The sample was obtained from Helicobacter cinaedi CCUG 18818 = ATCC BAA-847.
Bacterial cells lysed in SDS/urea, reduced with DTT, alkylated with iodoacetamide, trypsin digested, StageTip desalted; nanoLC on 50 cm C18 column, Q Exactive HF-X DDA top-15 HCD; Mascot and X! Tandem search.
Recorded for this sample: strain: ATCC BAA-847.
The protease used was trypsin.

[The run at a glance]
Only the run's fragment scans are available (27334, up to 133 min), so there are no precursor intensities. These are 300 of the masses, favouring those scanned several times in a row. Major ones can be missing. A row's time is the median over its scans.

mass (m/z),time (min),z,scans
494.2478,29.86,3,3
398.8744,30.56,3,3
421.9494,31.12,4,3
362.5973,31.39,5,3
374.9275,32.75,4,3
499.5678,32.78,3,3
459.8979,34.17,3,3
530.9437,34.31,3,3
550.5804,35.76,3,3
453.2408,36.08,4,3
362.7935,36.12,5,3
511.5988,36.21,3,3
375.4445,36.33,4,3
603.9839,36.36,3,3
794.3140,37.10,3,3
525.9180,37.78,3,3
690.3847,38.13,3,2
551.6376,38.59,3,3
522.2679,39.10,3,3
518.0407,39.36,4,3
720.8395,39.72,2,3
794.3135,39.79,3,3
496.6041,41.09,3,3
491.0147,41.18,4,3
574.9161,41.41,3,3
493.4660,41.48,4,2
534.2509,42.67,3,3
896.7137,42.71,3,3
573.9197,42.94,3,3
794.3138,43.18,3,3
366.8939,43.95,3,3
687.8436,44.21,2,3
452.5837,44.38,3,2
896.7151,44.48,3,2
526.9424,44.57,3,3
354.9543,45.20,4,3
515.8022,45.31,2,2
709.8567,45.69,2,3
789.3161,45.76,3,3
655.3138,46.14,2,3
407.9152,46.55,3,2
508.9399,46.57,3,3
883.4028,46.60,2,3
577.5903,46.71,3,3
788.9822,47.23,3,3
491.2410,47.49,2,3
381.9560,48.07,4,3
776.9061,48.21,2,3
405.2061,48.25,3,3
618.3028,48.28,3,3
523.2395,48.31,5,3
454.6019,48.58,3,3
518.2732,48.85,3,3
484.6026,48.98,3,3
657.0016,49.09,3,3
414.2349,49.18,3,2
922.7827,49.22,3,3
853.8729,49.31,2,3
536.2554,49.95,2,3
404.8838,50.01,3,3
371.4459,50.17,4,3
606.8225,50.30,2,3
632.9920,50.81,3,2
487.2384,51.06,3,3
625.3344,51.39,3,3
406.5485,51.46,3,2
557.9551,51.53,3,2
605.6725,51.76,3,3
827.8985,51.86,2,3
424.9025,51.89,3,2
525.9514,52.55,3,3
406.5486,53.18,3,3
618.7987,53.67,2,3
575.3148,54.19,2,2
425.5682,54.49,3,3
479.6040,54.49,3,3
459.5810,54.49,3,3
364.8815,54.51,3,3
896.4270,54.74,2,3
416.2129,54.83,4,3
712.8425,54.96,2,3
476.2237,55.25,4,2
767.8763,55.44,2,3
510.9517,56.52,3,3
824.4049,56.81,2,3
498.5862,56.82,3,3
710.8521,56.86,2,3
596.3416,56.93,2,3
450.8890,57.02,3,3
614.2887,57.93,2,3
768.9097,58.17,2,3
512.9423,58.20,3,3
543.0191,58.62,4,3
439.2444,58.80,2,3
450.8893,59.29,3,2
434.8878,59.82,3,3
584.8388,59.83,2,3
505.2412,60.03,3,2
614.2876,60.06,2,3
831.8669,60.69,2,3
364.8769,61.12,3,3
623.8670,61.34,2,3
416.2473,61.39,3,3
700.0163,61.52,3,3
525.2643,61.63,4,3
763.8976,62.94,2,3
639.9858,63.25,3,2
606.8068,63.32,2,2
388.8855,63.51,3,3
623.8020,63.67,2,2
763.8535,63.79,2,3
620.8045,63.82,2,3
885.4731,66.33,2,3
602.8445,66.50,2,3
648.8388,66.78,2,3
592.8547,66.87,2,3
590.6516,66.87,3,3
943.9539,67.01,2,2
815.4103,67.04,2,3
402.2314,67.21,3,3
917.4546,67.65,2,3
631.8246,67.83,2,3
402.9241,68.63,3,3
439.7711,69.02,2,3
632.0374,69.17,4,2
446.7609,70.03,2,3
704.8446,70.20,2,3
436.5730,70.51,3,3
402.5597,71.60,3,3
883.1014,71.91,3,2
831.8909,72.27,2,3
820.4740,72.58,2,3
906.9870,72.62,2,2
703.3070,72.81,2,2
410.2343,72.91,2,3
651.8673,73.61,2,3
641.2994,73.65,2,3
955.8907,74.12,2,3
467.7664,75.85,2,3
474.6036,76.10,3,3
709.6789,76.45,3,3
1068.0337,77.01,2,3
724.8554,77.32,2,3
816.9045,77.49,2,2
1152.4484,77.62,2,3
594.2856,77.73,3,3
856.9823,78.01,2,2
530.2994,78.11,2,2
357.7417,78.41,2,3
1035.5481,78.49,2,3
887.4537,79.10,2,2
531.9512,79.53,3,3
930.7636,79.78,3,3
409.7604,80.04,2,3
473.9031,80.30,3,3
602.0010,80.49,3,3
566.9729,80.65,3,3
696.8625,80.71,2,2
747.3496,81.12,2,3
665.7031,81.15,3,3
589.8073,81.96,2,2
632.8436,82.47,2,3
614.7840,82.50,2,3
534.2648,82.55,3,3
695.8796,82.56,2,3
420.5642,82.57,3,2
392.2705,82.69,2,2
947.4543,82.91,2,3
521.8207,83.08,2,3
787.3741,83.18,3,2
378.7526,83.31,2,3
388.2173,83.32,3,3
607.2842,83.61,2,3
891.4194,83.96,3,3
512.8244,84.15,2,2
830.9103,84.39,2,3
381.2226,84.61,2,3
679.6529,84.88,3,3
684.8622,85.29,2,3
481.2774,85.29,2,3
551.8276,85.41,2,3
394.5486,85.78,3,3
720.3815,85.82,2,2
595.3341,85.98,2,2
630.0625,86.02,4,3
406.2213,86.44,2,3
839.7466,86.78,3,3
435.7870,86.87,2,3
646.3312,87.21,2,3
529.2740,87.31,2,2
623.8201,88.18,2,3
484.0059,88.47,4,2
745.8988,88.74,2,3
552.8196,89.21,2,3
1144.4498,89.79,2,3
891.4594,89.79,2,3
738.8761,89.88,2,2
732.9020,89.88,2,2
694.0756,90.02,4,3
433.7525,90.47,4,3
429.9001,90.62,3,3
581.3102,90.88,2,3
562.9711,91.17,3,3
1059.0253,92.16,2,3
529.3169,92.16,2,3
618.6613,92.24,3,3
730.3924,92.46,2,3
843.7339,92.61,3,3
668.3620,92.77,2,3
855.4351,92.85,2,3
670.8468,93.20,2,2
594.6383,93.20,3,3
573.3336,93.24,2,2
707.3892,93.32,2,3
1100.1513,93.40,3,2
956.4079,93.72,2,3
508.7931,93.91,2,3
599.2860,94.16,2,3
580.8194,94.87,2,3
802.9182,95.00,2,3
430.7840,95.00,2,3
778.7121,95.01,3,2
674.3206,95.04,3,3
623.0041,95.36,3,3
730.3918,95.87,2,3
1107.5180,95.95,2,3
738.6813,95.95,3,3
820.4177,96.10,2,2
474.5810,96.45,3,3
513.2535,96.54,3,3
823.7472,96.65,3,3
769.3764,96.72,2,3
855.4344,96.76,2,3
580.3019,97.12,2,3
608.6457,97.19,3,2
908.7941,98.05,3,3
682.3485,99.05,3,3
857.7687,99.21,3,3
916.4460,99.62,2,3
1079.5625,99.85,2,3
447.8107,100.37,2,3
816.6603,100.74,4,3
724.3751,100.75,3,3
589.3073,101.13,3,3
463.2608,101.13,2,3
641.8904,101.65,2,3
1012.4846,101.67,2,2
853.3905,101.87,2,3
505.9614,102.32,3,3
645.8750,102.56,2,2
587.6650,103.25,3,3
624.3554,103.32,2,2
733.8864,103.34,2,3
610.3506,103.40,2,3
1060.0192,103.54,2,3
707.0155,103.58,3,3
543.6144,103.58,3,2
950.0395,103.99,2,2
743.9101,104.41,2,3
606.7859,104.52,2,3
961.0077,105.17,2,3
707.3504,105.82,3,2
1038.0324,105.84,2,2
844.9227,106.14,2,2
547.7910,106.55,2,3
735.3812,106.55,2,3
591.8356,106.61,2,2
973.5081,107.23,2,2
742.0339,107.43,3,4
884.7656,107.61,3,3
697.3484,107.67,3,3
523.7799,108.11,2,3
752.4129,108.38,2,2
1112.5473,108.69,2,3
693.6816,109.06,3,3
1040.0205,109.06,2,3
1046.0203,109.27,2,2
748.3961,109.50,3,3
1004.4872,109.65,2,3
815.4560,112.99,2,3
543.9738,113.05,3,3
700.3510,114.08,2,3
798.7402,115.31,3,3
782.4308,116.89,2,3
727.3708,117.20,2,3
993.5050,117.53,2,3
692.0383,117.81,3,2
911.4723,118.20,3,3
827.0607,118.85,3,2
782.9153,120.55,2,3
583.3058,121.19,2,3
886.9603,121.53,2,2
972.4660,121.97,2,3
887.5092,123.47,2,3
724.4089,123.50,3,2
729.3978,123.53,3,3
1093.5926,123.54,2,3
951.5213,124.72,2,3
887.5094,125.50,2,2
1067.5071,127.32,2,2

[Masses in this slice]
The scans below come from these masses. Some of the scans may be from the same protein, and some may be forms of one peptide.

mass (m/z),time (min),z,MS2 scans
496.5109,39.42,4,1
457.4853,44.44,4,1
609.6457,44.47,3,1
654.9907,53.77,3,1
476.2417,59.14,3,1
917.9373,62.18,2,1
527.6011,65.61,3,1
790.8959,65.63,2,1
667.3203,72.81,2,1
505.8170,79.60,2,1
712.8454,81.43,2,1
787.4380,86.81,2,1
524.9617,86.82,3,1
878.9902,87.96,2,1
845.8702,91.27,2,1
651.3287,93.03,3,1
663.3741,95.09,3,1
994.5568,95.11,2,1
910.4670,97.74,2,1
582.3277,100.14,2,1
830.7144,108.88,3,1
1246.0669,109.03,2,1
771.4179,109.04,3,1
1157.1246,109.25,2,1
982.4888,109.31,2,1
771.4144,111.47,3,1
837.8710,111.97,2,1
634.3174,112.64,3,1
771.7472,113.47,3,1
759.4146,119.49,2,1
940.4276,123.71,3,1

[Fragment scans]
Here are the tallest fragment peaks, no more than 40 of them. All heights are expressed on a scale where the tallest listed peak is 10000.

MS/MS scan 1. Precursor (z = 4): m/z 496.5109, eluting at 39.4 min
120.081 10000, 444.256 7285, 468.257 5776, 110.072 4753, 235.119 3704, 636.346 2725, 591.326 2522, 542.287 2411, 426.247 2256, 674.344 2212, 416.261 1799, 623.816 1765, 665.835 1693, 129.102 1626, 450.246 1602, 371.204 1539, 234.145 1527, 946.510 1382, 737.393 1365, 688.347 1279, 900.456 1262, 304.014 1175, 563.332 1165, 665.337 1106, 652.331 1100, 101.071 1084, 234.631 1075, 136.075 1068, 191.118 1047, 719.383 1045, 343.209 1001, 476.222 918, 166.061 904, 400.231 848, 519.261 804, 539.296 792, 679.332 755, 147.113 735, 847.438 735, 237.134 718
Annotation:
147.11 y1 +K
234.15 y2 +S
371.20 y3 +H
468.26 y4 +P
234.63 y4^2+
539.30 y5 +A
636.35 y6 +P
737.39 y7 +T
900.46 y8 +Y
519.26 y9^2+ +H
343.21 b3 +RVS
444.26 b4 +T
591.33 b5 +F
719.38 b6 +Q
847.44 b7 +Q
946.51 b8 +V
542.29 b9^2+ +H
623.82 b10^2+ +Y
674.34 b11^2+ +T
129.10 y1-18
450.25 y4-18
688.35 y12-17^2+
120.08 b2-17^2+
426.25 b4-18
665.34 b11-18^2+
665.84 b11-17^2+
416.26 a4
563.33 a5
235.12 int PH
237.13 int VH
101.07 immonium Q
110.07 immonium H
136.08 immonium Y
Rank 1: RVSTFQQVHYTPAPHSK - confident
Protein: SH3b domain-containing protein (HCBAA847_0417, A0AAI8QGE8)

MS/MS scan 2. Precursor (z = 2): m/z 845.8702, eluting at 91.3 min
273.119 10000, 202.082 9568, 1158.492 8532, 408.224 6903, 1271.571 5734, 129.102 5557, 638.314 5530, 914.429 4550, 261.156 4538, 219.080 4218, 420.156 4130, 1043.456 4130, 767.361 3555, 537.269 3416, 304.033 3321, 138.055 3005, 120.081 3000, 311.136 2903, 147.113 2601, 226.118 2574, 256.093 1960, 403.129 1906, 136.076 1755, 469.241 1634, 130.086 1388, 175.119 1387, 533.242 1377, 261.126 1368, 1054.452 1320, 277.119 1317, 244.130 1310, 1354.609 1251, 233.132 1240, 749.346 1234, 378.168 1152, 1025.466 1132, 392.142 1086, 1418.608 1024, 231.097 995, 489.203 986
Annotation:
147.11 y1 +K
261.16 y2 +N
408.22 y3 +F
537.27 y4 +E
638.31 y5 +T
767.36 y6 +E
914.43 y7 +F
1043.46 y8 +E
1158.49 y9 +D
1271.57 y10 +L
1418.61 y11 +M(+15.99)
202.08 b2 +SN
273.12 b3 +A
420.16 b4 +M(+15.99)
533.24 b5 +L
129.10 y1-18
130.09 y1-17
244.13 y2-17
749.35 y6-18
1025.47 y8-18
1354.61 y11-64
256.09 b3-17
403.13 b4-17
469.24 b5-64
219.08 int AM(+15.99)
231.10 int ET
233.13 int M(+15.99)L-28
261.13 int M(+15.99)L
277.12 int EF
378.17 int FET
392.14 int DEF
120.08 immonium F
Rank 1: SNAM(+15.99)LDEFETEFNK - confident
Protein: Universal stress family protein (HCBAA847_1891, A0AAI8MP55)

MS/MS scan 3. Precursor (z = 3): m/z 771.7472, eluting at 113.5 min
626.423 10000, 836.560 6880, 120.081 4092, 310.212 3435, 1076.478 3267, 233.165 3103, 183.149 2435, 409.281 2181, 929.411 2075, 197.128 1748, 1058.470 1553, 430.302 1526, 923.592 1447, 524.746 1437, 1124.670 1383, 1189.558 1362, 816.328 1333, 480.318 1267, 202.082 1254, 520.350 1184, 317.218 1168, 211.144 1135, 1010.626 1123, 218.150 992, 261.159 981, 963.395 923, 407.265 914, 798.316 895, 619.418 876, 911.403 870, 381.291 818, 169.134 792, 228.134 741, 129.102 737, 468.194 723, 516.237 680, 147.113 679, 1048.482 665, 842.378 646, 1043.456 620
Annotation:
147.11 y1 +K
218.15 y2 +A
317.22 y3 +V
430.30 y4 +L
626.42 y6 +PV
836.56 y8 +PI
923.59 y9 +S
1010.63 y10 +S
1124.67 y11 +N
261.16 b2 +IF
842.38 b7
929.41 b8 +S
1076.48 b9 +F
1189.56 b10 +I
129.10 y1-18
911.40 b8-18
1058.47 b9-18
233.17 a2
1048.48 a9
169.13 int PV-28
183.15 int PI-28
197.13 int PV
202.08 int NS
211.14 int PI
228.13 int IN
310.21 int IPV
407.27 int PIPV
409.28 int PVLV
480.32 int PVLVA
520.35 int PIPVL
619.42 int PIPVLV
120.08 immonium F
Rank 1: IFNSHQN(+0.98)SFINSSPIPVLVAK - tentative; else IFN(+0.98)SHQNSFINSSPIPVLVAK - tentative
These differ only in where the modification sits.
Protein: Universal stress family protein (HCBAA847_1891, A0AAI8MP55)

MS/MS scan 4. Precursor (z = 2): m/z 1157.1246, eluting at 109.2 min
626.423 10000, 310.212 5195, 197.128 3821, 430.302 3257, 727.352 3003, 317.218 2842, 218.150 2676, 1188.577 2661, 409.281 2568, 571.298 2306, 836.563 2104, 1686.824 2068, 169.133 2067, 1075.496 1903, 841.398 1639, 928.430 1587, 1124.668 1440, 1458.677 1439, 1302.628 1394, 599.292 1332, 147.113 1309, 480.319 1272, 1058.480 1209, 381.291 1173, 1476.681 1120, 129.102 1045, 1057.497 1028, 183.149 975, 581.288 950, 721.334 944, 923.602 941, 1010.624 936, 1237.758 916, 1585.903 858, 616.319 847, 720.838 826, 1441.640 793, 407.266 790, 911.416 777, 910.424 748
Annotation:
147.11 y1 +K
218.15 y2 +A
317.22 y3 +V
430.30 y4 +L
626.42 y6 +PV
836.56 y8 +PI
923.60 y9 +S
1010.62 y10 +S
1124.67 y11 +N
1237.76 y12 +I
1585.90 y15 +NSF
599.29 b5
727.35 b6 +Q
841.40 b7 +N
928.43 b8 +S
1075.50 b9 +F
1188.58 b10 +I
1302.63 b11 +N
1476.68 b13 +SS
1686.82 b15 +PI
129.10 y1-18
581.29 b5-18
910.42 b8-18
1057.50 b9-18
1058.48 b9-17
1458.68 b13-18
571.30 a5
169.13 int PV-28
197.13 int PV
310.21 int IPV
407.27 int PIPV
409.28 int PVLV
480.32 int PVLVA
Rank 1: IFNSHQNSFINSSPIPVLVAK selected as M+1 - confident
Protein: Universal stress family protein (HCBAA847_1891, A0AAI8MP55)

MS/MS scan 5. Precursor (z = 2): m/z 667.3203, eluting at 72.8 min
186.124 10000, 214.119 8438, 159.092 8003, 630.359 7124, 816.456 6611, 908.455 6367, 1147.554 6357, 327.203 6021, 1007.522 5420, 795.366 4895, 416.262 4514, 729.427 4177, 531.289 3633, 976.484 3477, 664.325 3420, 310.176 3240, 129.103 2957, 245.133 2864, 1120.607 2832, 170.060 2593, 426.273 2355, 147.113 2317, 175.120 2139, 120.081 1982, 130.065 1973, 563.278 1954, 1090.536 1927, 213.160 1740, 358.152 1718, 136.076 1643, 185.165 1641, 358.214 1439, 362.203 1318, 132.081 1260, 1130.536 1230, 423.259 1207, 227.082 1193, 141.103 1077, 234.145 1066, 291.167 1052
Annotation:
175.12 y1 +R
416.26 y3 +QI
531.29 y4 +D
630.36 y5 +V
729.43 y6 +V
816.46 y7 +S
976.48 y8 +C(+57.02)
1090.54 y9 +N
1147.55 y10 +G
358.15 b3 +WGN
1130.54 y10-17
159.09 immonium W
Rank 1: WGNC(+57.02)SVVDQIR - confident
Protein: SH3b domain-containing protein (HCBAA847_0417, A0AAI8QGE8)
Probable co-eluting peptide: NVIVIMTSNAGSK/2 at m/z 667.36, with y1 147.11, b2 214.12, y2 234.15, y3 291.17, b3 327.20, y4 362.20, b4 426.27, y6 563.28, y7 664.33, y8 795.37, y9 908.46, y10 1007.52, y11 1120.61

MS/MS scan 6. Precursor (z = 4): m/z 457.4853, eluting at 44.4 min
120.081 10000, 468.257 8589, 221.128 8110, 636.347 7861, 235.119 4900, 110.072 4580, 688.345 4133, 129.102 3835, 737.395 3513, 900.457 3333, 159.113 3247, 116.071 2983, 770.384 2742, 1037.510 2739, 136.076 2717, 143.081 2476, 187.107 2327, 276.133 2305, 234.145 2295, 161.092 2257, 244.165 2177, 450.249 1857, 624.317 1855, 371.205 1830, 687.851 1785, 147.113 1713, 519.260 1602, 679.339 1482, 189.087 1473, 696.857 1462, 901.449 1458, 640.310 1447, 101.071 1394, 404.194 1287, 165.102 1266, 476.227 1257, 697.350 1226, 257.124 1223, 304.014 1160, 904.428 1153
Against scan 1, this peptide measures about 156.10 Da lighter. Shared peaks include that scan's y1, y2, y3, y4, y6, y7, y8 and y9^2+. Moved by the same mass: scan 1's b3 to 187.11 (b2 here).
Annotation:
147.11 y1 +K
234.15 y2 +S
371.21 y3 +H
468.26 y4 +P
636.35 y6 +PA
737.40 y7 +T
900.46 y8 +Y
1037.51 y9 +H
519.26 y9^2+
696.86 y12^2+ +QQV
770.38 y13^2+ +F
187.11 b2 +VS
129.10 y1-18
450.25 y4-18
624.32 y11-17^2+
687.85 y12-18^2+
688.35 y12-17^2+
159.11 a2
161.09 int ST-28
189.09 int ST
235.12 int PH
257.12 int QQ
276.13 int FQ
404.19 int FQQ
101.07 immonium Q
110.07 immonium H
120.08 immonium F
136.08 immonium Y
Rank 1: VSTFQQVHYTPAPHSK - confident
Protein: SH3b domain-containing protein (HCBAA847_0417, A0AAI8QGE8)

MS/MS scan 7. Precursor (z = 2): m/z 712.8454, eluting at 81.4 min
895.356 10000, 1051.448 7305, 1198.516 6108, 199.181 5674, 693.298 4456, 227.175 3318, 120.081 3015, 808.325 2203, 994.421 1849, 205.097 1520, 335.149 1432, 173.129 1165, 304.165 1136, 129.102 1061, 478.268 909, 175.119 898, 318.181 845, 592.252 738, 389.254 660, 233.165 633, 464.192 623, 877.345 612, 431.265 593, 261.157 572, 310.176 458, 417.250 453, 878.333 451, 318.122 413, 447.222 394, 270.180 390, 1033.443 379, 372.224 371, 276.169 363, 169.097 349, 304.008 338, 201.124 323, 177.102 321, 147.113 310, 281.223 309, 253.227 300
Annotation:
175.12 y1 +R
335.15 y2 +C(+57.02)
464.19 y3 +E
592.25 y4 +Q
693.30 y5 +T
808.33 y6 +D
895.36 y7 +S
994.42 y8 +V
1051.45 y9 +G
1198.52 y10 +F
227.18 b2 +LL
431.27 b4 +FG
318.12 y2-17
877.35 y7-18
878.33 y7-17
1033.44 y9-18
199.18 a2
177.10 int FG-28
205.10 int FG
233.17 int LF-28
261.16 int LF
304.17 int FGV
318.18 int LFG
417.25 int LFGV
120.08 immonium F
Rank 1: LLFGVSDTQEC(+57.02)R - confident
Protein: Universal stress family protein (HCBAA847_1891, A0AAI8MP55)

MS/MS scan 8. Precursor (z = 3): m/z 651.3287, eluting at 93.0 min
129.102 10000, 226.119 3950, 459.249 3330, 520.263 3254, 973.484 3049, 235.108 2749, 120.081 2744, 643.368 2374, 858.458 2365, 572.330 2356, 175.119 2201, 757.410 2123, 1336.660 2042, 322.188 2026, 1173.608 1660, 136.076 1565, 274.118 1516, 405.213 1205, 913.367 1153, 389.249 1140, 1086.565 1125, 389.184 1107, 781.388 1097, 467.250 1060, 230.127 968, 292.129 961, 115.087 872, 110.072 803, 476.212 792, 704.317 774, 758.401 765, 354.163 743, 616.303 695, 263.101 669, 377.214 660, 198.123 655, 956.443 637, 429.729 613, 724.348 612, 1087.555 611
Annotation:
175.12 y1 +R
322.19 y2 +F
459.25 y3 +H
230.13 y3^2+
572.33 y4 +L
643.37 y5 +A
757.41 y6 +N
858.46 y7 +T
429.73 y7^2+
973.48 y8 +D
1086.57 y9 +L
1173.61 y10 +S
1336.66 y11 +Y
781.39 y13^2+ +PQ
263.10 b2 +DF
616.30 b5 +KPQ
956.44 y8-17
724.35 y12-17^2+
235.11 a2
198.12 int PQ-28
226.12 int PQ
292.13 int QY
389.18 int PQY
476.21 int PQYS
110.07 immonium H
120.08 immonium F
136.08 immonium Y
Rank 1: DFKPQYSLDTNALHFR - confident
Protein: SH3b domain-containing protein (HCBAA847_0417, A0AAI8QGE8)

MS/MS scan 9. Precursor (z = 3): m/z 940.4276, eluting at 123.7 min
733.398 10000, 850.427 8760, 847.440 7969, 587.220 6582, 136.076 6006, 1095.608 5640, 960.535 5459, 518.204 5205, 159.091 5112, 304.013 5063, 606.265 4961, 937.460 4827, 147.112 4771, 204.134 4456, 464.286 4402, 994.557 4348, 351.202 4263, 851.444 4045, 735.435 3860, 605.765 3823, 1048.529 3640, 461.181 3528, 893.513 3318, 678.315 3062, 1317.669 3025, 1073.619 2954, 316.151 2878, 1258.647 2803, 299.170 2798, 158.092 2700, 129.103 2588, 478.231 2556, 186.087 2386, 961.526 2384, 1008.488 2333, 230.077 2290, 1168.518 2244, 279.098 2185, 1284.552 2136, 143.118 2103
Annotation: no assignments
Rank 1: no reliable match

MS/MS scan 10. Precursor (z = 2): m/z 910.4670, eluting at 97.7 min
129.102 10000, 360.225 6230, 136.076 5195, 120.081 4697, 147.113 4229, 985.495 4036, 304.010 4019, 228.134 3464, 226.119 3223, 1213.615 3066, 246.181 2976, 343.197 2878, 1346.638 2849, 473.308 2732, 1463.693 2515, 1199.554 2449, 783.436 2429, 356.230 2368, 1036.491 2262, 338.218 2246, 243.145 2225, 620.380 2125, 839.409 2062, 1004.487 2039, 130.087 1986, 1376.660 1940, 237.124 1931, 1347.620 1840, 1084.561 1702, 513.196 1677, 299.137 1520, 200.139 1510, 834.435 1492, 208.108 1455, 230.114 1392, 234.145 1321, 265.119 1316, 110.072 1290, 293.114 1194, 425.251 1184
Annotation: no assignments
Rank 1: no confident match

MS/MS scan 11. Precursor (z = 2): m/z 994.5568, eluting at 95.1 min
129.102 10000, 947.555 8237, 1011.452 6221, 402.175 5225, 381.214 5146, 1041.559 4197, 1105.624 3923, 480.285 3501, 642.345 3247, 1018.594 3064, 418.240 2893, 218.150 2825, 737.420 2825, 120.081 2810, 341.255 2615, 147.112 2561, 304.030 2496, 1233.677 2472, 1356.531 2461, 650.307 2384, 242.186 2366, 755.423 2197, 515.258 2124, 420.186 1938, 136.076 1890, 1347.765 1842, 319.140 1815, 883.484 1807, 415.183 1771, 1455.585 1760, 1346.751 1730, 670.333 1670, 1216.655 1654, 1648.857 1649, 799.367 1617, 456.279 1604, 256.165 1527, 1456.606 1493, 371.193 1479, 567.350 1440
Annotation:
147.11 y1 +K
218.15 y2 +A
381.21 y3 +Y
480.29 y4 +V
737.42 y7 +GSI
947.56 y9 +PI
1018.59 y10 +A
1105.62 y11 +S
1233.68 y12 +Q
1346.75 y13 +L
242.19 b2 +IK
341.26 b3 +V
456.28 b4 +D
642.35 b6 +GE
755.42 b7 +L
883.48 b8 +Q
1041.56 b10 +SA
129.10 y1-18
1216.66 y12-17
371.19 int ELQ
415.18 int DGEL
567.35 int PIGSIV
136.08 immonium Y
1347.77 y13 M+1
Rank 1: IKVDGELQSAPIGSIVYAK - confident
Protein: SH3b domain-containing protein (HCBAA847_0417, A0AAI8QGE8)

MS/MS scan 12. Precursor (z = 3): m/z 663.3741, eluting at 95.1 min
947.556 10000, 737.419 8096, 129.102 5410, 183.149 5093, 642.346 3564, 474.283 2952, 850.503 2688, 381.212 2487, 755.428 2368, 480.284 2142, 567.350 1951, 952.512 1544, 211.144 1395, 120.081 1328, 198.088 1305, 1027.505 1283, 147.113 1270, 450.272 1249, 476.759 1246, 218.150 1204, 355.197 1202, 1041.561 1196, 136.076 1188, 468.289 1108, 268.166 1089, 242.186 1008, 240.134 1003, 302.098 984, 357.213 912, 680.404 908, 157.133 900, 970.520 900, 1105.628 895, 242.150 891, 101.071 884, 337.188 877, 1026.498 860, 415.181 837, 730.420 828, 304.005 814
The same neutral mass as scan 11, in a different charge state and at about the same time. Shared peaks include scan 11's b10, y1, y2, y3, y4, y7, y9 and y11.
Annotation:
147.11 y1 +K
218.15 y2 +A
381.21 y3 +Y
480.28 y4 +V
680.40 y6 +SI
737.42 y7 +G
850.50 y8 +I
947.56 y9 +P
474.28 y9^2+
1105.63 y11 +SA
242.19 b2 +IK
642.35 b6
755.43 b7 +L
970.52 b9 +QS
1041.56 b10 +A
129.10 y1-18
952.51 b9-18
476.76 b9-18^2+
183.15 int PI-28
211.14 int PI
242.15 int LQ
268.17 int PIG
302.10 int DGE
355.20 int PIGS
357.21 int GSIV
415.18 int DGEL
567.35 int PIGSIV
101.07 immonium Q
136.08 immonium Y
Rank 1: IKVDGELQSAPIGSIVYAK - confident
Protein: SH3b domain-containing protein (HCBAA847_0417, A0AAI8QGE8)

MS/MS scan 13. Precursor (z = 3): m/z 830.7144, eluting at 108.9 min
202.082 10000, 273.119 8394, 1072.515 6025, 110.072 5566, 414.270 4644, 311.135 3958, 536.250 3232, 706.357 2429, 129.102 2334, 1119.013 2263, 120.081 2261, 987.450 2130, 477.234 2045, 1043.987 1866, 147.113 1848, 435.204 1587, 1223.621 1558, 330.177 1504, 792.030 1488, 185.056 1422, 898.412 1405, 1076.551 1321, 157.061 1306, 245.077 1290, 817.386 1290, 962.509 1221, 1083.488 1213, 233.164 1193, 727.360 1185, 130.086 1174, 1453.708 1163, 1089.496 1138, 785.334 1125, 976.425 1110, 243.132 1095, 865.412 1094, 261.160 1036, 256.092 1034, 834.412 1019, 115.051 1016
Relative to scan 2, this peptide measures about 799.40 Da heavier. Recurring here: that scan's b2, b3 and y1.
Annotation:
147.11 y1 +K
435.20 y3 +C(+57.02)Q
536.25 y4 +T
706.36 y6 +GI
834.41 y7 +Q
962.51 y8 +K
1076.55 y9 +N
1223.62 y10 +F
1453.71 y12 +TE
727.36 y12^2+
865.41 y14^2+ +FE
987.45 y16^2+ +DE
1043.99 y17^2+ +L
202.08 b2 +SN
273.12 b3 +A
129.10 y1-18
130.09 y1-17
817.39 y7-17
185.06 b2-17
256.09 b3-17
245.08 int DE
120.08 immonium F
Rank 1: SNAMLDEFETEFNKQGITC(+57.02)QK - confident
Protein: Universal stress family protein (HCBAA847_1891, A0AAI8MP55)

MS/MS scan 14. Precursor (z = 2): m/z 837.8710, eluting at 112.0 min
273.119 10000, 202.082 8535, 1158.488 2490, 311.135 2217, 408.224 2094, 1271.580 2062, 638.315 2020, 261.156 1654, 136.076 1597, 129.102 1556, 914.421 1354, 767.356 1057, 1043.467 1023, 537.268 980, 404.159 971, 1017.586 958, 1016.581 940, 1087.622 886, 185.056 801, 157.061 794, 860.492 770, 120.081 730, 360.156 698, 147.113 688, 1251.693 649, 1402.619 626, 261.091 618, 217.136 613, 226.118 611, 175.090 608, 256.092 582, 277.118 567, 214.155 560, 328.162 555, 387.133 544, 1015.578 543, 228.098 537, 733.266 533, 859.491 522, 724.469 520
Compared with scan 2, the neutral mass is about 16.00 Da lighter. The peaks in common include that scan's y3, y4, y5, y6, y7, y8, y9 and y10. Moved by the same mass: that scan's b4 to 404.16, y11 to 1402.62.
Annotation:
147.11 y1 +K
261.16 y2 +N
408.22 y3 +F
537.27 y4 +E
638.32 y5 +T
767.36 y6 +E
914.42 y7 +F
1043.47 y8 +E
1158.49 y9 +D
1271.58 y10 +L
1402.62 y11 +M
202.08 b2 +SN
273.12 b3 +A
404.16 b4 +M
129.10 y1-18
185.06 b2-17
256.09 b3-17
387.13 b4-17
277.12 int EF
360.16 int MLD
120.08 immonium F
Rank 1: SNAMLDEFETEFNK - confident
Protein: Universal stress family protein (HCBAA847_1891, A0AAI8MP55)

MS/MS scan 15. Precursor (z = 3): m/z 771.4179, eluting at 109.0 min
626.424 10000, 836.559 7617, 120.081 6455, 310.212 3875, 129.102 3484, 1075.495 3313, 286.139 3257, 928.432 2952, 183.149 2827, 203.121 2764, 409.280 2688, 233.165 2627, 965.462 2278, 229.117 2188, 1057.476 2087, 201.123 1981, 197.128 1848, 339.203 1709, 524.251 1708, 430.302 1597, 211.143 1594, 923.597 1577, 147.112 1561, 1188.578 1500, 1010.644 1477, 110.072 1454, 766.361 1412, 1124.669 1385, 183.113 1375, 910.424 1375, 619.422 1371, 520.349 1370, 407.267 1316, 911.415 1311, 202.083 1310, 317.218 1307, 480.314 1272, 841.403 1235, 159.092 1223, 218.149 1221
Annotation:
147.11 y1 +K
218.15 y2 +A
317.22 y3 +V
430.30 y4 +L
626.42 y6 +PV
836.56 y8 +PI
923.60 y9 +S
1124.67 y11 +NS
841.40 b7
928.43 b8 +S
1075.50 b9 +F
1188.58 b10 +I
129.10 y1-18
201.12 y2-17
910.42 b8-18
1057.48 b9-18
233.17 a2
183.15 int PI-28
197.13 int PV
202.08 int NS
211.14 int PI
310.21 int IPV
407.27 int PIPV
409.28 int PVLV
480.31 int PVLVA
520.35 int PIPVL
619.42 int PIPVLV
110.07 immonium H
120.08 immonium F
Rank 1: IFNSHQNSFINSSPIPVLVAK - confident
Protein: Universal stress family protein (HCBAA847_1891, A0AAI8MP55)

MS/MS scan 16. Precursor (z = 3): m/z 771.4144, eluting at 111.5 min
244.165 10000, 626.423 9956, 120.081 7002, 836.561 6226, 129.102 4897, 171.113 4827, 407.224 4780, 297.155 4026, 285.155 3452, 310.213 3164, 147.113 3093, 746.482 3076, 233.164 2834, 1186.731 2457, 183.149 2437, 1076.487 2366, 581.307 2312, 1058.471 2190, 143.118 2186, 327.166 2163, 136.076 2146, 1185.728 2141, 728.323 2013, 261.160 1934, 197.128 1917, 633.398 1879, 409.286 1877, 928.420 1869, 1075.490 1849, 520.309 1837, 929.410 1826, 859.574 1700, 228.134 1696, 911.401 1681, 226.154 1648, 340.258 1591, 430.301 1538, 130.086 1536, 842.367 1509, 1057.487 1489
Same precursor as scan 15, but 2 min later. Recurring here: that scan's b8, b9, y1, y4, y6 and y8.
Annotation:
147.11 y1 +K
430.30 y4 +LVA
626.42 y6 +PV
836.56 y8 +PI
261.16 b2 +IF
928.42 b8
1075.49 b9 +F
129.10 y1-18
130.09 y1-17
911.40 b8-17
1057.49 b9-18
1058.47 b9-17
233.16 a2
310.21 int IPV
120.08 immonium F
1076.49 b9 M+1
Rank 1: IFNSHQNSFINSSPIPVLVAK - fairly confident
Protein: Universal stress family protein (HCBAA847_1891, A0AAI8MP55)
Probable co-eluting peptide: VANPAQSTNENPTQILILYPK/3 at m/z 771.08, with b2 171.11, y2 244.17, b3 285.16, y4 520.31, b6 581.31, y5 633.40, y6 746.48, y10 1185.73

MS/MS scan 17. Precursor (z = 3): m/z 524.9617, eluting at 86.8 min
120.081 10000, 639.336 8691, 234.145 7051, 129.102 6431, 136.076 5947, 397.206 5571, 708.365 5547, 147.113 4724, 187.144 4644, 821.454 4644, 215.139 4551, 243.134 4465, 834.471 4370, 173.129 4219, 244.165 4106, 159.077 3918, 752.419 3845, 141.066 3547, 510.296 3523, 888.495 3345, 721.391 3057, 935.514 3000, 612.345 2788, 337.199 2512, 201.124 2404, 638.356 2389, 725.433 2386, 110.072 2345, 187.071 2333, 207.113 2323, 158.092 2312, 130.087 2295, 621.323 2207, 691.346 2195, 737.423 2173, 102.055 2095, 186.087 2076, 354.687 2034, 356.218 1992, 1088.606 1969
Annotation:
147.11 y1 +K
234.15 y2 +S
397.21 y3 +Y
510.30 y4 +L
639.34 y5 +E
752.42 y6 +I
337.20 b3 +KAH
708.37 b6 +IEE
354.69 b6^2+
821.45 b7 +L
129.10 y1-18
130.09 y1-17
621.32 y5-18
691.35 b6-17
215.14 int IE-28
243.13 int IE
356.22 int ELI
102.06 immonium E
110.07 immonium H
136.08 immonium Y
Rank 1: KAHIEELIELYSK - confident
Protein: Uncharacterized protein (HCBAA847_1700, A0AAI8MNF0)

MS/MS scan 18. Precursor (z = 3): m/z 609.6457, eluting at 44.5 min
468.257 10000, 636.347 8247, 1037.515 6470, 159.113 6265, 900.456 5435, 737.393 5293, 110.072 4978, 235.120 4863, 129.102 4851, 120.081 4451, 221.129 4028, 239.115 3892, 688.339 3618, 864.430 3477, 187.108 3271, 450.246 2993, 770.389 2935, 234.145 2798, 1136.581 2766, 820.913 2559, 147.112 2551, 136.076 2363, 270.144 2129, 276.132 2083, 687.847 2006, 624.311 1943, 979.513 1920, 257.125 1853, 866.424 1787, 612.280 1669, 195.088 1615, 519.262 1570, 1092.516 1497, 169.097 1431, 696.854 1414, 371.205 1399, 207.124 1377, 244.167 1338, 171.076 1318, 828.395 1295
The same neutral mass as scan 6, at another charge and at about the same time. The peaks in common include scan 6's y4, y6, y7, y8, y9, y9^2+, y12^2+ and y13^2+.
Annotation:
147.11 y1 +K
234.15 y2 +S
371.21 y3 +H
468.26 y4 +P
636.35 y6 +PA
737.39 y7 +T
900.46 y8 +Y
1037.52 y9 +H
519.26 y9^2+
1136.58 y10 +V
696.85 y12^2+ +QQ
770.39 y13^2+ +F
820.91 y14^2+ +T
864.43 y15^2+ +S
187.11 b2 +VS
129.10 y1-18
450.25 y4-18
624.31 y11-17^2+
687.85 y12-18^2+
688.34 y12-17^2+
169.10 b2-18
270.14 b3-18
159.11 a2
207.12 int PH-28
235.12 int PH
257.13 int QQ
276.13 int FQ
110.07 immonium H
120.08 immonium F
136.08 immonium Y
Rank 1: VSTFQQVHYTPAPHSK - confident
Protein: SH3b domain-containing protein (HCBAA847_0417, A0AAI8QGE8)

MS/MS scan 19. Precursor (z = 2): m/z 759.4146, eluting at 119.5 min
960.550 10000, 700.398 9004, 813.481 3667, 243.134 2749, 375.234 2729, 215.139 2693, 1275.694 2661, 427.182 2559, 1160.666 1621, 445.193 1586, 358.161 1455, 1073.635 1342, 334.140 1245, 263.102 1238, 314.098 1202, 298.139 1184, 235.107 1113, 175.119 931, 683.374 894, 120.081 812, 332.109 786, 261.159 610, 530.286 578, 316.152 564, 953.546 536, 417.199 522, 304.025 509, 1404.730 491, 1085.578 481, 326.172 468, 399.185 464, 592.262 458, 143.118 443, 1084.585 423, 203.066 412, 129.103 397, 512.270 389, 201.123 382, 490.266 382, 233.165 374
Annotation:
175.12 y1 +R
375.23 y3 +SL
490.27 y4 +D
700.40 y6 +PL
813.48 y7 +L
960.55 y8 +F
1073.64 y9 +I
1160.67 y10 +S
1275.69 y11 +D
1404.73 y12 +E
243.13 b2 +IE
358.16 b3 +D
445.19 b4 +S
683.37 y6-17
427.18 b4-18
215.14 a2
417.20 a4
201.12 int SI
203.07 int DS
233.17 int IF-28
261.16 int IF
298.14 int DSI-18
314.10 int EDS-18
316.15 int DSI
326.17 int PLD
332.11 int EDS
120.08 immonium F
Rank 1: IEDSIFLPLDSLR - confident
Protein: SH3b domain-containing protein (HCBAA847_0417, A0AAI8QGE8)

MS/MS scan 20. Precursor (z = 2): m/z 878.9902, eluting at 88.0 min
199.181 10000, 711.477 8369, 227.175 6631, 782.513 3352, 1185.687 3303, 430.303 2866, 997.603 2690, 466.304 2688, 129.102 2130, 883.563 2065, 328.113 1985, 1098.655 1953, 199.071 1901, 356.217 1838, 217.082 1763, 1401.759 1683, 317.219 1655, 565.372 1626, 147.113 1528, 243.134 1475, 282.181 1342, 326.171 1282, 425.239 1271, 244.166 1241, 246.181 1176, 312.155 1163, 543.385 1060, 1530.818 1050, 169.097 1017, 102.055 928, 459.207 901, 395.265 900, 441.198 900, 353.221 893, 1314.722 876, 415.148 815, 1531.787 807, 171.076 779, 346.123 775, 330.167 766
Annotation:
147.11 y1 +K
246.18 y2 +V
317.22 y3 +A
430.30 y4 +L
543.39 y5 +I
711.48 y7 +PA
782.51 y8 +A
883.56 y9 +T
997.60 y10 +N
1098.66 y11 +T
1185.69 y12 +S
1314.72 y13 +E
1401.76 y14 +S
227.18 b2 +II
356.22 b3 +E
129.10 y1-18
425.24 b4-18
199.18 a2
169.10 int AP
199.07 int ES-18
217.08 int ES
243.13 int IE
282.18 int PAI
312.16 int IES-18
328.11 int ESE-18
330.17 int IES
346.12 int ESE
353.22 int APAI
395.27 int PAIL
459.21 int IESE
466.30 int PAILA
565.37 int PAILAV
102.06 immonium E
Rank 1: IIESESTNTAPAILAVK - confident
Protein: SH3b domain-containing protein (HCBAA847_0417, A0AAI8QGE8)

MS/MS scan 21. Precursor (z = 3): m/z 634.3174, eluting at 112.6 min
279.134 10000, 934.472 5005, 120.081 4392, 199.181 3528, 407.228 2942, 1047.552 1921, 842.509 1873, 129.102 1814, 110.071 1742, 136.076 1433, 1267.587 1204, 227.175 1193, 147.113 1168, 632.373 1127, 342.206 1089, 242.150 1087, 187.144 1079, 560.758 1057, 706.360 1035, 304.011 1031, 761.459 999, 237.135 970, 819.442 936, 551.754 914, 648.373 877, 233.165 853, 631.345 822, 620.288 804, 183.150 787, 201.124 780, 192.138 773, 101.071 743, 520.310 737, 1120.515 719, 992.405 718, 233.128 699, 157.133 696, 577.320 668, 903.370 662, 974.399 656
Annotation: no assignments
Rank 1: not identified

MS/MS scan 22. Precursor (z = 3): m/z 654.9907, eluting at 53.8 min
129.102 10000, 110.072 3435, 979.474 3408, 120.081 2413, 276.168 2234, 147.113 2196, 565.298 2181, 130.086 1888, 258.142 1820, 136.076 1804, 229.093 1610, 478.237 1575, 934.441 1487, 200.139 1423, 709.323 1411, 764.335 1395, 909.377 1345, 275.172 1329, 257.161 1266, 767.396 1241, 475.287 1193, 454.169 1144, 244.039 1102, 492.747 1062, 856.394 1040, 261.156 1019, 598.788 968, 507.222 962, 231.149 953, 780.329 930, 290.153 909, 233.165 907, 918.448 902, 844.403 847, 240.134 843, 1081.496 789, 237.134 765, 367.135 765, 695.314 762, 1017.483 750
Annotation:
147.11 y1 +K
275.17 y2 +Q
475.29 y4 +SI
767.40 y6 +YE
979.47 y8 +PD
844.40 y15^2+
276.17 b2 +KF
492.75 b9^2+
598.79 b11^2+ +PD
129.10 y1-18
130.09 y1-17
258.14 y2-17
257.16 b5-18^2+
290.15 int FAA
367.14 int HND
454.17 int SHND
110.07 immonium H
120.08 immonium F
136.08 immonium Y
Rank 1: KFAALSHNDPDYESIQK - fairly confident
Protein: SH3b domain-containing protein (HCBAA847_0417, A0AAI8QGE8)

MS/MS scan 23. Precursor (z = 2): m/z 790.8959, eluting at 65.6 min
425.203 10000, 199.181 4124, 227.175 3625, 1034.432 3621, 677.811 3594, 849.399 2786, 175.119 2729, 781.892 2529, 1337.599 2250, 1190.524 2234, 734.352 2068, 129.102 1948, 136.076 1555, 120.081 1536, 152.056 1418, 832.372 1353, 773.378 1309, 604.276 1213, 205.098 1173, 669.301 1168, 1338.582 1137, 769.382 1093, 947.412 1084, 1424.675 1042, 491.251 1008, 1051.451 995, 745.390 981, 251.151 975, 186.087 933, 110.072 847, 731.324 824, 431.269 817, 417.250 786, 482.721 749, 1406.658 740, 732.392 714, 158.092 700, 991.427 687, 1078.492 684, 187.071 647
Against scan 7, this peptide measures about 156.10 Da heavier. Shared peaks include scan 7's b2, b4 and y1. Shifted by that mass: that scan's y2 to 491.25 (y3 here), y5 to 849.40 (y6 here), y7 to 1051.45 (y8 here).
Annotation:
175.12 y1 +R
491.25 y3 +C(+57.02)R
849.40 y6 +TQE
425.20 y6^2+
482.72 y7^2+ +D
1051.45 y8 +S
604.28 y10^2+ +GV
677.81 y11^2+ +F
734.35 y12^2+ +L
227.18 b2 +LL
431.27 b4 +FG
732.39 b7 +VSD
1406.66 b12
158.09 y1-17
731.32 y5-17
832.37 y6-17
1034.43 y8-17
1190.52 y10-17
1337.60 y11-17
669.30 y11-17^2+
199.18 a2
781.89 p-18^2+
205.10 int FG
417.25 int LFGV
120.08 immonium F
Rank 1: LLFGVSDTQEC(+57.02)RR - confident
Protein: Universal stress family protein (HCBAA847_1891, A0AAI8MP55)

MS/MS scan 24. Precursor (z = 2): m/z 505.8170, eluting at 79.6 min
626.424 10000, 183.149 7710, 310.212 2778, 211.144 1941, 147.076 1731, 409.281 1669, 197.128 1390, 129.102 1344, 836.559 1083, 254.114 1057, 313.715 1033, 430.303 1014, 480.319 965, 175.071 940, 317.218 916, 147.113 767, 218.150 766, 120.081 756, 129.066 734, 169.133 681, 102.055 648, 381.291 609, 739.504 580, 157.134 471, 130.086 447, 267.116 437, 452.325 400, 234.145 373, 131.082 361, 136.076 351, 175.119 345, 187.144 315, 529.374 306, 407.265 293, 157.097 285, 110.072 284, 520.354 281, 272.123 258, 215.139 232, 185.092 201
Compared with scan 16, this peptide measures about 1301.60 Da lighter. The peaks in common include that scan's y1, y4, y6 and y8.
Annotation:
147.11 y1 +K
218.15 y2 +A
317.22 y3 +V
430.30 y4 +L
529.37 y5 +V
626.42 y6 +P
313.72 y6^2+
739.50 y7 +I
836.56 y8 +P
175.07 b2 +SS
272.12 b3 +P
129.10 y1-18
130.09 y1-17
254.11 b3-18
147.08 a2
157.10 int SP-28
169.13 int PV-28
183.15 int PI-28
185.09 int SP
197.13 int PV
211.14 int PI
310.21 int IPV
407.27 int PIPV
409.28 int PVLV
480.32 int PVLVA
Rank 1: SSPIPVLVAK - confident
Protein: Universal stress family protein (HCBAA847_1891, A0AAI8MP55)

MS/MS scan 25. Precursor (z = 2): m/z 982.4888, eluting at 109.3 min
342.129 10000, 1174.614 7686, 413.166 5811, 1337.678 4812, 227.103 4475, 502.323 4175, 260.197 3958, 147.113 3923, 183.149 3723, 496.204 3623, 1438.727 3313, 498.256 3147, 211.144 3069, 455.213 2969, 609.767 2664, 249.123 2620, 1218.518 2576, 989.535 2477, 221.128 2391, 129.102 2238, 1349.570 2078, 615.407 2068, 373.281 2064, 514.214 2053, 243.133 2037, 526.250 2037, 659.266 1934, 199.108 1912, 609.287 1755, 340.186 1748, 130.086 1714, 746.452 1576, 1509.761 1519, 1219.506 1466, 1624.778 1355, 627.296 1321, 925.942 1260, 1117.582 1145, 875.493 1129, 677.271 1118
Annotation:
147.11 y1 +K
260.20 y2 +I
373.28 y3 +I
502.32 y4 +E
615.41 y5 +I
746.45 y6 +M
875.49 y7 +E
989.54 y8 +N
1117.58 y9 +Q
1174.61 y10 +G
1337.68 y11 +Y
1438.73 y12 +T
1509.76 y13 +A
1624.78 y14 +D
925.94 y16^2+ +PE
211.14 b2 +LP
340.19 b3 +E
455.21 b4 +D
526.25 b5 +A
627.30 b6 +T
1218.52 b11
1349.57 b12 +M
129.10 y1-18
130.09 y1-17
609.29 b6-18
183.15 a2
498.26 a5
199.11 int PE-28
227.10 int PE
243.13 int IE
342.13 int PED
413.17 int PEDA
514.21 int PEDAT
Rank 1: LPEDATYGQNEMIEIIK - confident
Protein: Uncharacterized protein (HCBAA847_1700, A0AAI8MNF0)

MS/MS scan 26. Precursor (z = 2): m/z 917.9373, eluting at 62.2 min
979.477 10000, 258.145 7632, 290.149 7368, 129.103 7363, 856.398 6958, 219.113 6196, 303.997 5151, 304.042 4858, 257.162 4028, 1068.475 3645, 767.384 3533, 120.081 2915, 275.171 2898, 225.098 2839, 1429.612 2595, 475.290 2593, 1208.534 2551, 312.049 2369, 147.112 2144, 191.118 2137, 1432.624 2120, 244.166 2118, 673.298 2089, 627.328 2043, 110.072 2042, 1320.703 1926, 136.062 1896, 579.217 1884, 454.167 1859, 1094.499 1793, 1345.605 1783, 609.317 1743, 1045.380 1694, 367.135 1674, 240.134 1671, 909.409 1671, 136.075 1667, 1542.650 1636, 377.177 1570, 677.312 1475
Relative to scan 22, the neutral mass is about 128.09 Da lighter. Recurring here: that scan's y1, y2, y4, y6 and y8.
Annotation:
147.11 y1 +K
275.17 y2 +Q
475.29 y4 +SI
767.38 y6 +YE
979.48 y8 +PD
1094.50 y9 +D
1208.53 y10 +N
1345.61 y11 +H
673.30 y11^2+
1432.62 y12 +S
219.11 b2 +FA
290.15 b3 +A
627.33 b6 +LSH
856.40 b8 +ND
1068.48 b10 +PD
129.10 y1-18
257.16 y2-18
258.15 y2-17
609.32 b6-18
1429.61 b13-18
191.12 a2
909.41 p-17^2+
225.10 int SH
367.14 int HND
454.17 int SHND
110.07 immonium H
120.08 immonium F
136.08 immonium Y
Rank 1: FAALSHNDPDYESIQK - confident
Protein: SH3b domain-containing protein (HCBAA847_0417, A0AAI8QGE8)

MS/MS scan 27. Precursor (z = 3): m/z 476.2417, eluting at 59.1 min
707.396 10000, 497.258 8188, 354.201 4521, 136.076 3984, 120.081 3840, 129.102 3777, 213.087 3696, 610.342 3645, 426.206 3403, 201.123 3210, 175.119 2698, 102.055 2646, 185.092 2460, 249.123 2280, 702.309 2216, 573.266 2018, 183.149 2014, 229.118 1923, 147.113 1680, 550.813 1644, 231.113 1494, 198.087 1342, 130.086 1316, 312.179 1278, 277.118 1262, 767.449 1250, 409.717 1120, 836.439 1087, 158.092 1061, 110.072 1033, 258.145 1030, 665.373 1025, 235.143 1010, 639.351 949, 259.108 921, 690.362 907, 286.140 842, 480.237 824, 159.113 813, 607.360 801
Annotation:
175.12 y1 +R
312.18 y2 +H
497.26 y4 +AN
610.34 y5 +L
707.40 y6 +P
354.20 y6^2+
836.44 y7 +E
158.09 y1-17
480.24 y4-17
690.36 y6-17
409.72 y7-18^2+
198.09 b2-18
573.27 b5-18
702.31 b6-18
201.12 int VE-28
229.12 int VE
249.12 int EF-28
259.11 int EF-18
277.12 int EF
102.06 immonium E
110.07 immonium H
120.08 immonium F
Rank 1: QSVEFEPLANHR - confident
Protein: SH3b domain-containing protein (HCBAA847_0417, A0AAI8QGE8)

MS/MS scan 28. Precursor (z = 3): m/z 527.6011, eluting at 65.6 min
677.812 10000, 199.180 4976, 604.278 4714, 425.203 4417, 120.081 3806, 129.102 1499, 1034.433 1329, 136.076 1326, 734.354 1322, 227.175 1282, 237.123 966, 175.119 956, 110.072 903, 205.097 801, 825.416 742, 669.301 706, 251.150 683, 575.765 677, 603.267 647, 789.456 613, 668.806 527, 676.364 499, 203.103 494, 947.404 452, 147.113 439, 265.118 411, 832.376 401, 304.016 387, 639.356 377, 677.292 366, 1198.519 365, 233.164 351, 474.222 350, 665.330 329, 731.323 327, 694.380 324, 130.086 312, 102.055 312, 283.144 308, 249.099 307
The same neutral mass as scan 23, at another charge and at about the same time. Shared peaks include scan 23's b2, y1, y6^2+, y10^2+, y11^2+ and y12^2+.
Annotation:
175.12 y1 +R
425.20 y6^2+
575.77 y9^2+ +VSD
604.28 y10^2+ +G
677.81 y11^2+ +F
734.35 y12^2+ +L
227.18 b2 +LL
474.22 y3-17
603.27 y4-17
731.32 y5-17
832.38 y6-17
947.40 y7-17
1034.43 y8-17
668.81 y11-18^2+
669.30 y11-17^2+
199.18 a2
205.10 int FG
102.06 immonium E
120.08 immonium F
Rank 1: LLFGVSDTQEC(+57.02)RR - confident
Protein: Universal stress family protein (HCBAA847_1891, A0AAI8MP55)

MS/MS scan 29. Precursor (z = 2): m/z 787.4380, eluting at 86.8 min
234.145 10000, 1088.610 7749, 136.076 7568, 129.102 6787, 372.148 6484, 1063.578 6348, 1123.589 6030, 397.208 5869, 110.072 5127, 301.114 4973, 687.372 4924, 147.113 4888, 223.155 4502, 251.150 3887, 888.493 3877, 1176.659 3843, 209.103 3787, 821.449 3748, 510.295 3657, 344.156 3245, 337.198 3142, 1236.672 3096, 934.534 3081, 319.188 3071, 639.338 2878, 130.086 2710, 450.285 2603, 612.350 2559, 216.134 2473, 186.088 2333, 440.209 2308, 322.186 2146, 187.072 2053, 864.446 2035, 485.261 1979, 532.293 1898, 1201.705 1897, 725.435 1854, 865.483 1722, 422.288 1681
Annotation:
147.11 y1 +K
234.15 y2 +S
397.21 y3 +Y
510.30 y4 +L
639.34 y5 +E
1123.59 y9
1236.67 y10 +I
687.37 y11^2+ +H
337.20 b3 +KAH
450.29 b4 +I
821.45 b7 +EEL
934.53 b8 +I
1063.58 b9 +E
532.29 b9^2+
1176.66 b10 +L
129.10 y1-18
130.09 y1-17
216.13 y2-18
319.19 b3-18
422.29 a4
209.10 int AH
223.16 int HI-28
251.15 int HI
322.19 int AHI
485.26 int IEEL
110.07 immonium H
136.08 immonium Y
Rank 1: KAHIEELIELYSK selected as M+1 - confident
Protein: Uncharacterized protein (HCBAA847_1700, A0AAI8MNF0)

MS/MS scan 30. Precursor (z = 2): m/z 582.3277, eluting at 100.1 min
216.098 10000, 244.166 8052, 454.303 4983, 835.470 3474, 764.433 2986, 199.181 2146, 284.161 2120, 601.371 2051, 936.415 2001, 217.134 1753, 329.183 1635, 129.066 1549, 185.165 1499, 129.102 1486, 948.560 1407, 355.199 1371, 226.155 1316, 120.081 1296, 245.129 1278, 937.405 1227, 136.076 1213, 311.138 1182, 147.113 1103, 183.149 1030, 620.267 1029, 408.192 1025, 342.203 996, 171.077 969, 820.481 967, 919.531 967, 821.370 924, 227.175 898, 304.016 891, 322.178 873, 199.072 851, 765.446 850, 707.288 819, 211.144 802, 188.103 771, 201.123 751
Annotation:
147.11 y1 +K
244.17 y2 +P
454.30 y4 +PL
601.37 y5 +F
764.43 y6 +Y
835.47 y7 +A
948.56 y8 +L
216.10 b2 +TN
329.18 b3 +L
129.10 y1-18
226.16 y2-18
199.07 b2-17
188.10 a2
183.15 int PL-28
211.14 int PL
217.13 int FP-28
245.13 int FP
311.14 int YF
408.19 int YFP
120.08 immonium F
136.08 immonium Y
Rank 1: TNLAYFPLPK - confident
Protein: SH3b domain-containing protein (HCBAA847_0417, A0AAI8QGE8)

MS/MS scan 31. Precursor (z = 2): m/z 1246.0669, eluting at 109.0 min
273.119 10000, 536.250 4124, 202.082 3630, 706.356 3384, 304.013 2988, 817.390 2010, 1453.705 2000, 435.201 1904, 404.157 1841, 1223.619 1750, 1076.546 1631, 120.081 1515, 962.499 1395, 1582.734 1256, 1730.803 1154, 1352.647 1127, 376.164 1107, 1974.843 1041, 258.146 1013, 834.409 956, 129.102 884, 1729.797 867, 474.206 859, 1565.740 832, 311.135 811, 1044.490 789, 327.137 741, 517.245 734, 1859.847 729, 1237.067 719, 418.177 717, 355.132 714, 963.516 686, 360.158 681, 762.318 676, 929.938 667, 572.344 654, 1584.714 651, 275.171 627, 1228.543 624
Annotation:
275.17 y2 +QK
435.20 y3 +C(+57.02)
536.25 y4 +T
706.36 y6 +GI
834.41 y7 +Q
962.50 y8 +K
1076.55 y9 +N
1223.62 y10 +F
1352.65 y11 +E
1453.71 y12 +T
1582.73 y13 +E
1729.80 y14 +F
929.94 y15^2+ +E
202.08 b2 +SN
273.12 b3 +A
404.16 b4 +M
517.25 b5 +L
129.10 y1-18
258.15 y2-17
418.18 y3-17
817.39 y7-17
1565.74 y13-17
376.16 a4
1237.07 p-17^2+
360.16 int MLD
120.08 immonium F
1730.80 y14 M+1
Rank 1: SNAMLDEFETEFNKQGITC(+57.02)QK selected as M+1 - confident
Protein: Universal stress family protein (HCBAA847_1891, A0AAI8MP55)

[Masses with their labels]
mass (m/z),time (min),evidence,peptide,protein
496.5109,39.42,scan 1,RVSTFQQVHYTPAPHSK,SH3b domain-containing protein (A0AAI8QGE8)
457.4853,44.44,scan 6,VSTFQQVHYTPAPHSK,SH3b domain-containing protein (A0AAI8QGE8)
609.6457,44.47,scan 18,VSTFQQVHYTPAPHSK,SH3b domain-containing protein (A0AAI8QGE8)
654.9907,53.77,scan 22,KFAALSHNDPDYESIQK,SH3b domain-containing protein (A0AAI8QGE8)
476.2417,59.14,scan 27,QSVEFEPLANHR,SH3b domain-containing protein (A0AAI8QGE8)
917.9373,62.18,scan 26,FAALSHNDPDYESIQK,SH3b domain-containing protein (A0AAI8QGE8)
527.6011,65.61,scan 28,LLFGVSDTQEC(+57.02)RR,Universal stress family protein (A0AAI8MP55)
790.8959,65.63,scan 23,LLFGVSDTQEC(+57.02)RR,Universal stress family protein (A0AAI8MP55)
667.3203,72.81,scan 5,WGNC(+57.02)SVVDQIR,SH3b domain-containing protein (A0AAI8QGE8)
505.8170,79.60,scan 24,SSPIPVLVAK,Universal stress family protein (A0AAI8MP55)
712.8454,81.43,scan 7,LLFGVSDTQEC(+57.02)R,Universal stress family protein (A0AAI8MP55)
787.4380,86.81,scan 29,KAHIEELIELYSK selected as M+1,Uncharacterized protein (A0AAI8MNF0)
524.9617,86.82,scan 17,KAHIEELIELYSK,Uncharacterized protein (A0AAI8MNF0)
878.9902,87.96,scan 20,IIESESTNTAPAILAVK,SH3b domain-containing protein (A0AAI8QGE8)
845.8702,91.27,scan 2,SNAM(+15.99)LDEFETEFNK,Universal stress family protein (A0AAI8MP55)
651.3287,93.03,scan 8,DFKPQYSLDTNALHFR,SH3b domain-containing protein (A0AAI8QGE8)
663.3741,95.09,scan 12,IKVDGELQSAPIGSIVYAK,SH3b domain-containing protein (A0AAI8QGE8)
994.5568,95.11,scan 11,IKVDGELQSAPIGSIVYAK,SH3b domain-containing protein (A0AAI8QGE8)
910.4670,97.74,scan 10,unknown,-
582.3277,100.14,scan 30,TNLAYFPLPK,SH3b domain-containing protein (A0AAI8QGE8)
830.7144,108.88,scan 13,SNAMLDEFETEFNKQGITC(+57.02)QK,Universal stress family protein (A0AAI8MP55)
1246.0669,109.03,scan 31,SNAMLDEFETEFNKQGITC(+57.02)QK selected as M+1,Universal stress family protein (A0AAI8MP55)
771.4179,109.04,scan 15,IFNSHQNSFINSSPIPVLVAK,Universal stress family protein (A0AAI8MP55)
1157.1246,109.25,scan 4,IFNSHQNSFINSSPIPVLVAK selected as M+1,Universal stress family protein (A0AAI8MP55)
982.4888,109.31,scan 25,LPEDATYGQNEMIEIIK,Uncharacterized protein (A0AAI8MNF0)
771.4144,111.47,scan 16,IFNSHQNSFINSSPIPVLVAK,Universal stress family protein (A0AAI8MP55)
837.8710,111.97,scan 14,SNAMLDEFETEFNK,Universal stress family protein (A0AAI8MP55)
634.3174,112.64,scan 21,unknown,-
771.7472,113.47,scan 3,IFNSHQN(+0.98)SFINSSPIPVLVAK (site uncertain),Universal stress family protein (A0AAI8MP55)
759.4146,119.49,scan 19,IEDSIFLPLDSLR,SH3b domain-containing protein (A0AAI8QGE8)
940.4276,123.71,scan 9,unknown,-

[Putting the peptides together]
- Scans 1, 5, 6, 8, 11, 12, 18, 19, 20, 22, 26, 27 and 30: 11 peptides of SH3b domain-containing protein (HCBAA847_0417, A0AAI8QGE8). These scans cover residues 98-114, 151-161, 278-300, 354-384, 411-426, 450-466 and 504-520 of its 699 residues.
- Scans 2, 3, 4, 7, 13, 14, 15, 16, 23, 24, 28 and 31: 6 peptides of Universal stress family protein (HCBAA847_1891, A0AAI8MP55). These scans cover residues 4-16, 64-84 and 118-138 of its 138 residues.
- Scans 17, 25 and 29: 2 peptides of Uncharacterized protein (HCBAA847_1700, A0AAI8MNF0). These scans cover residues 39-51 and 60-76 of its 88 residues.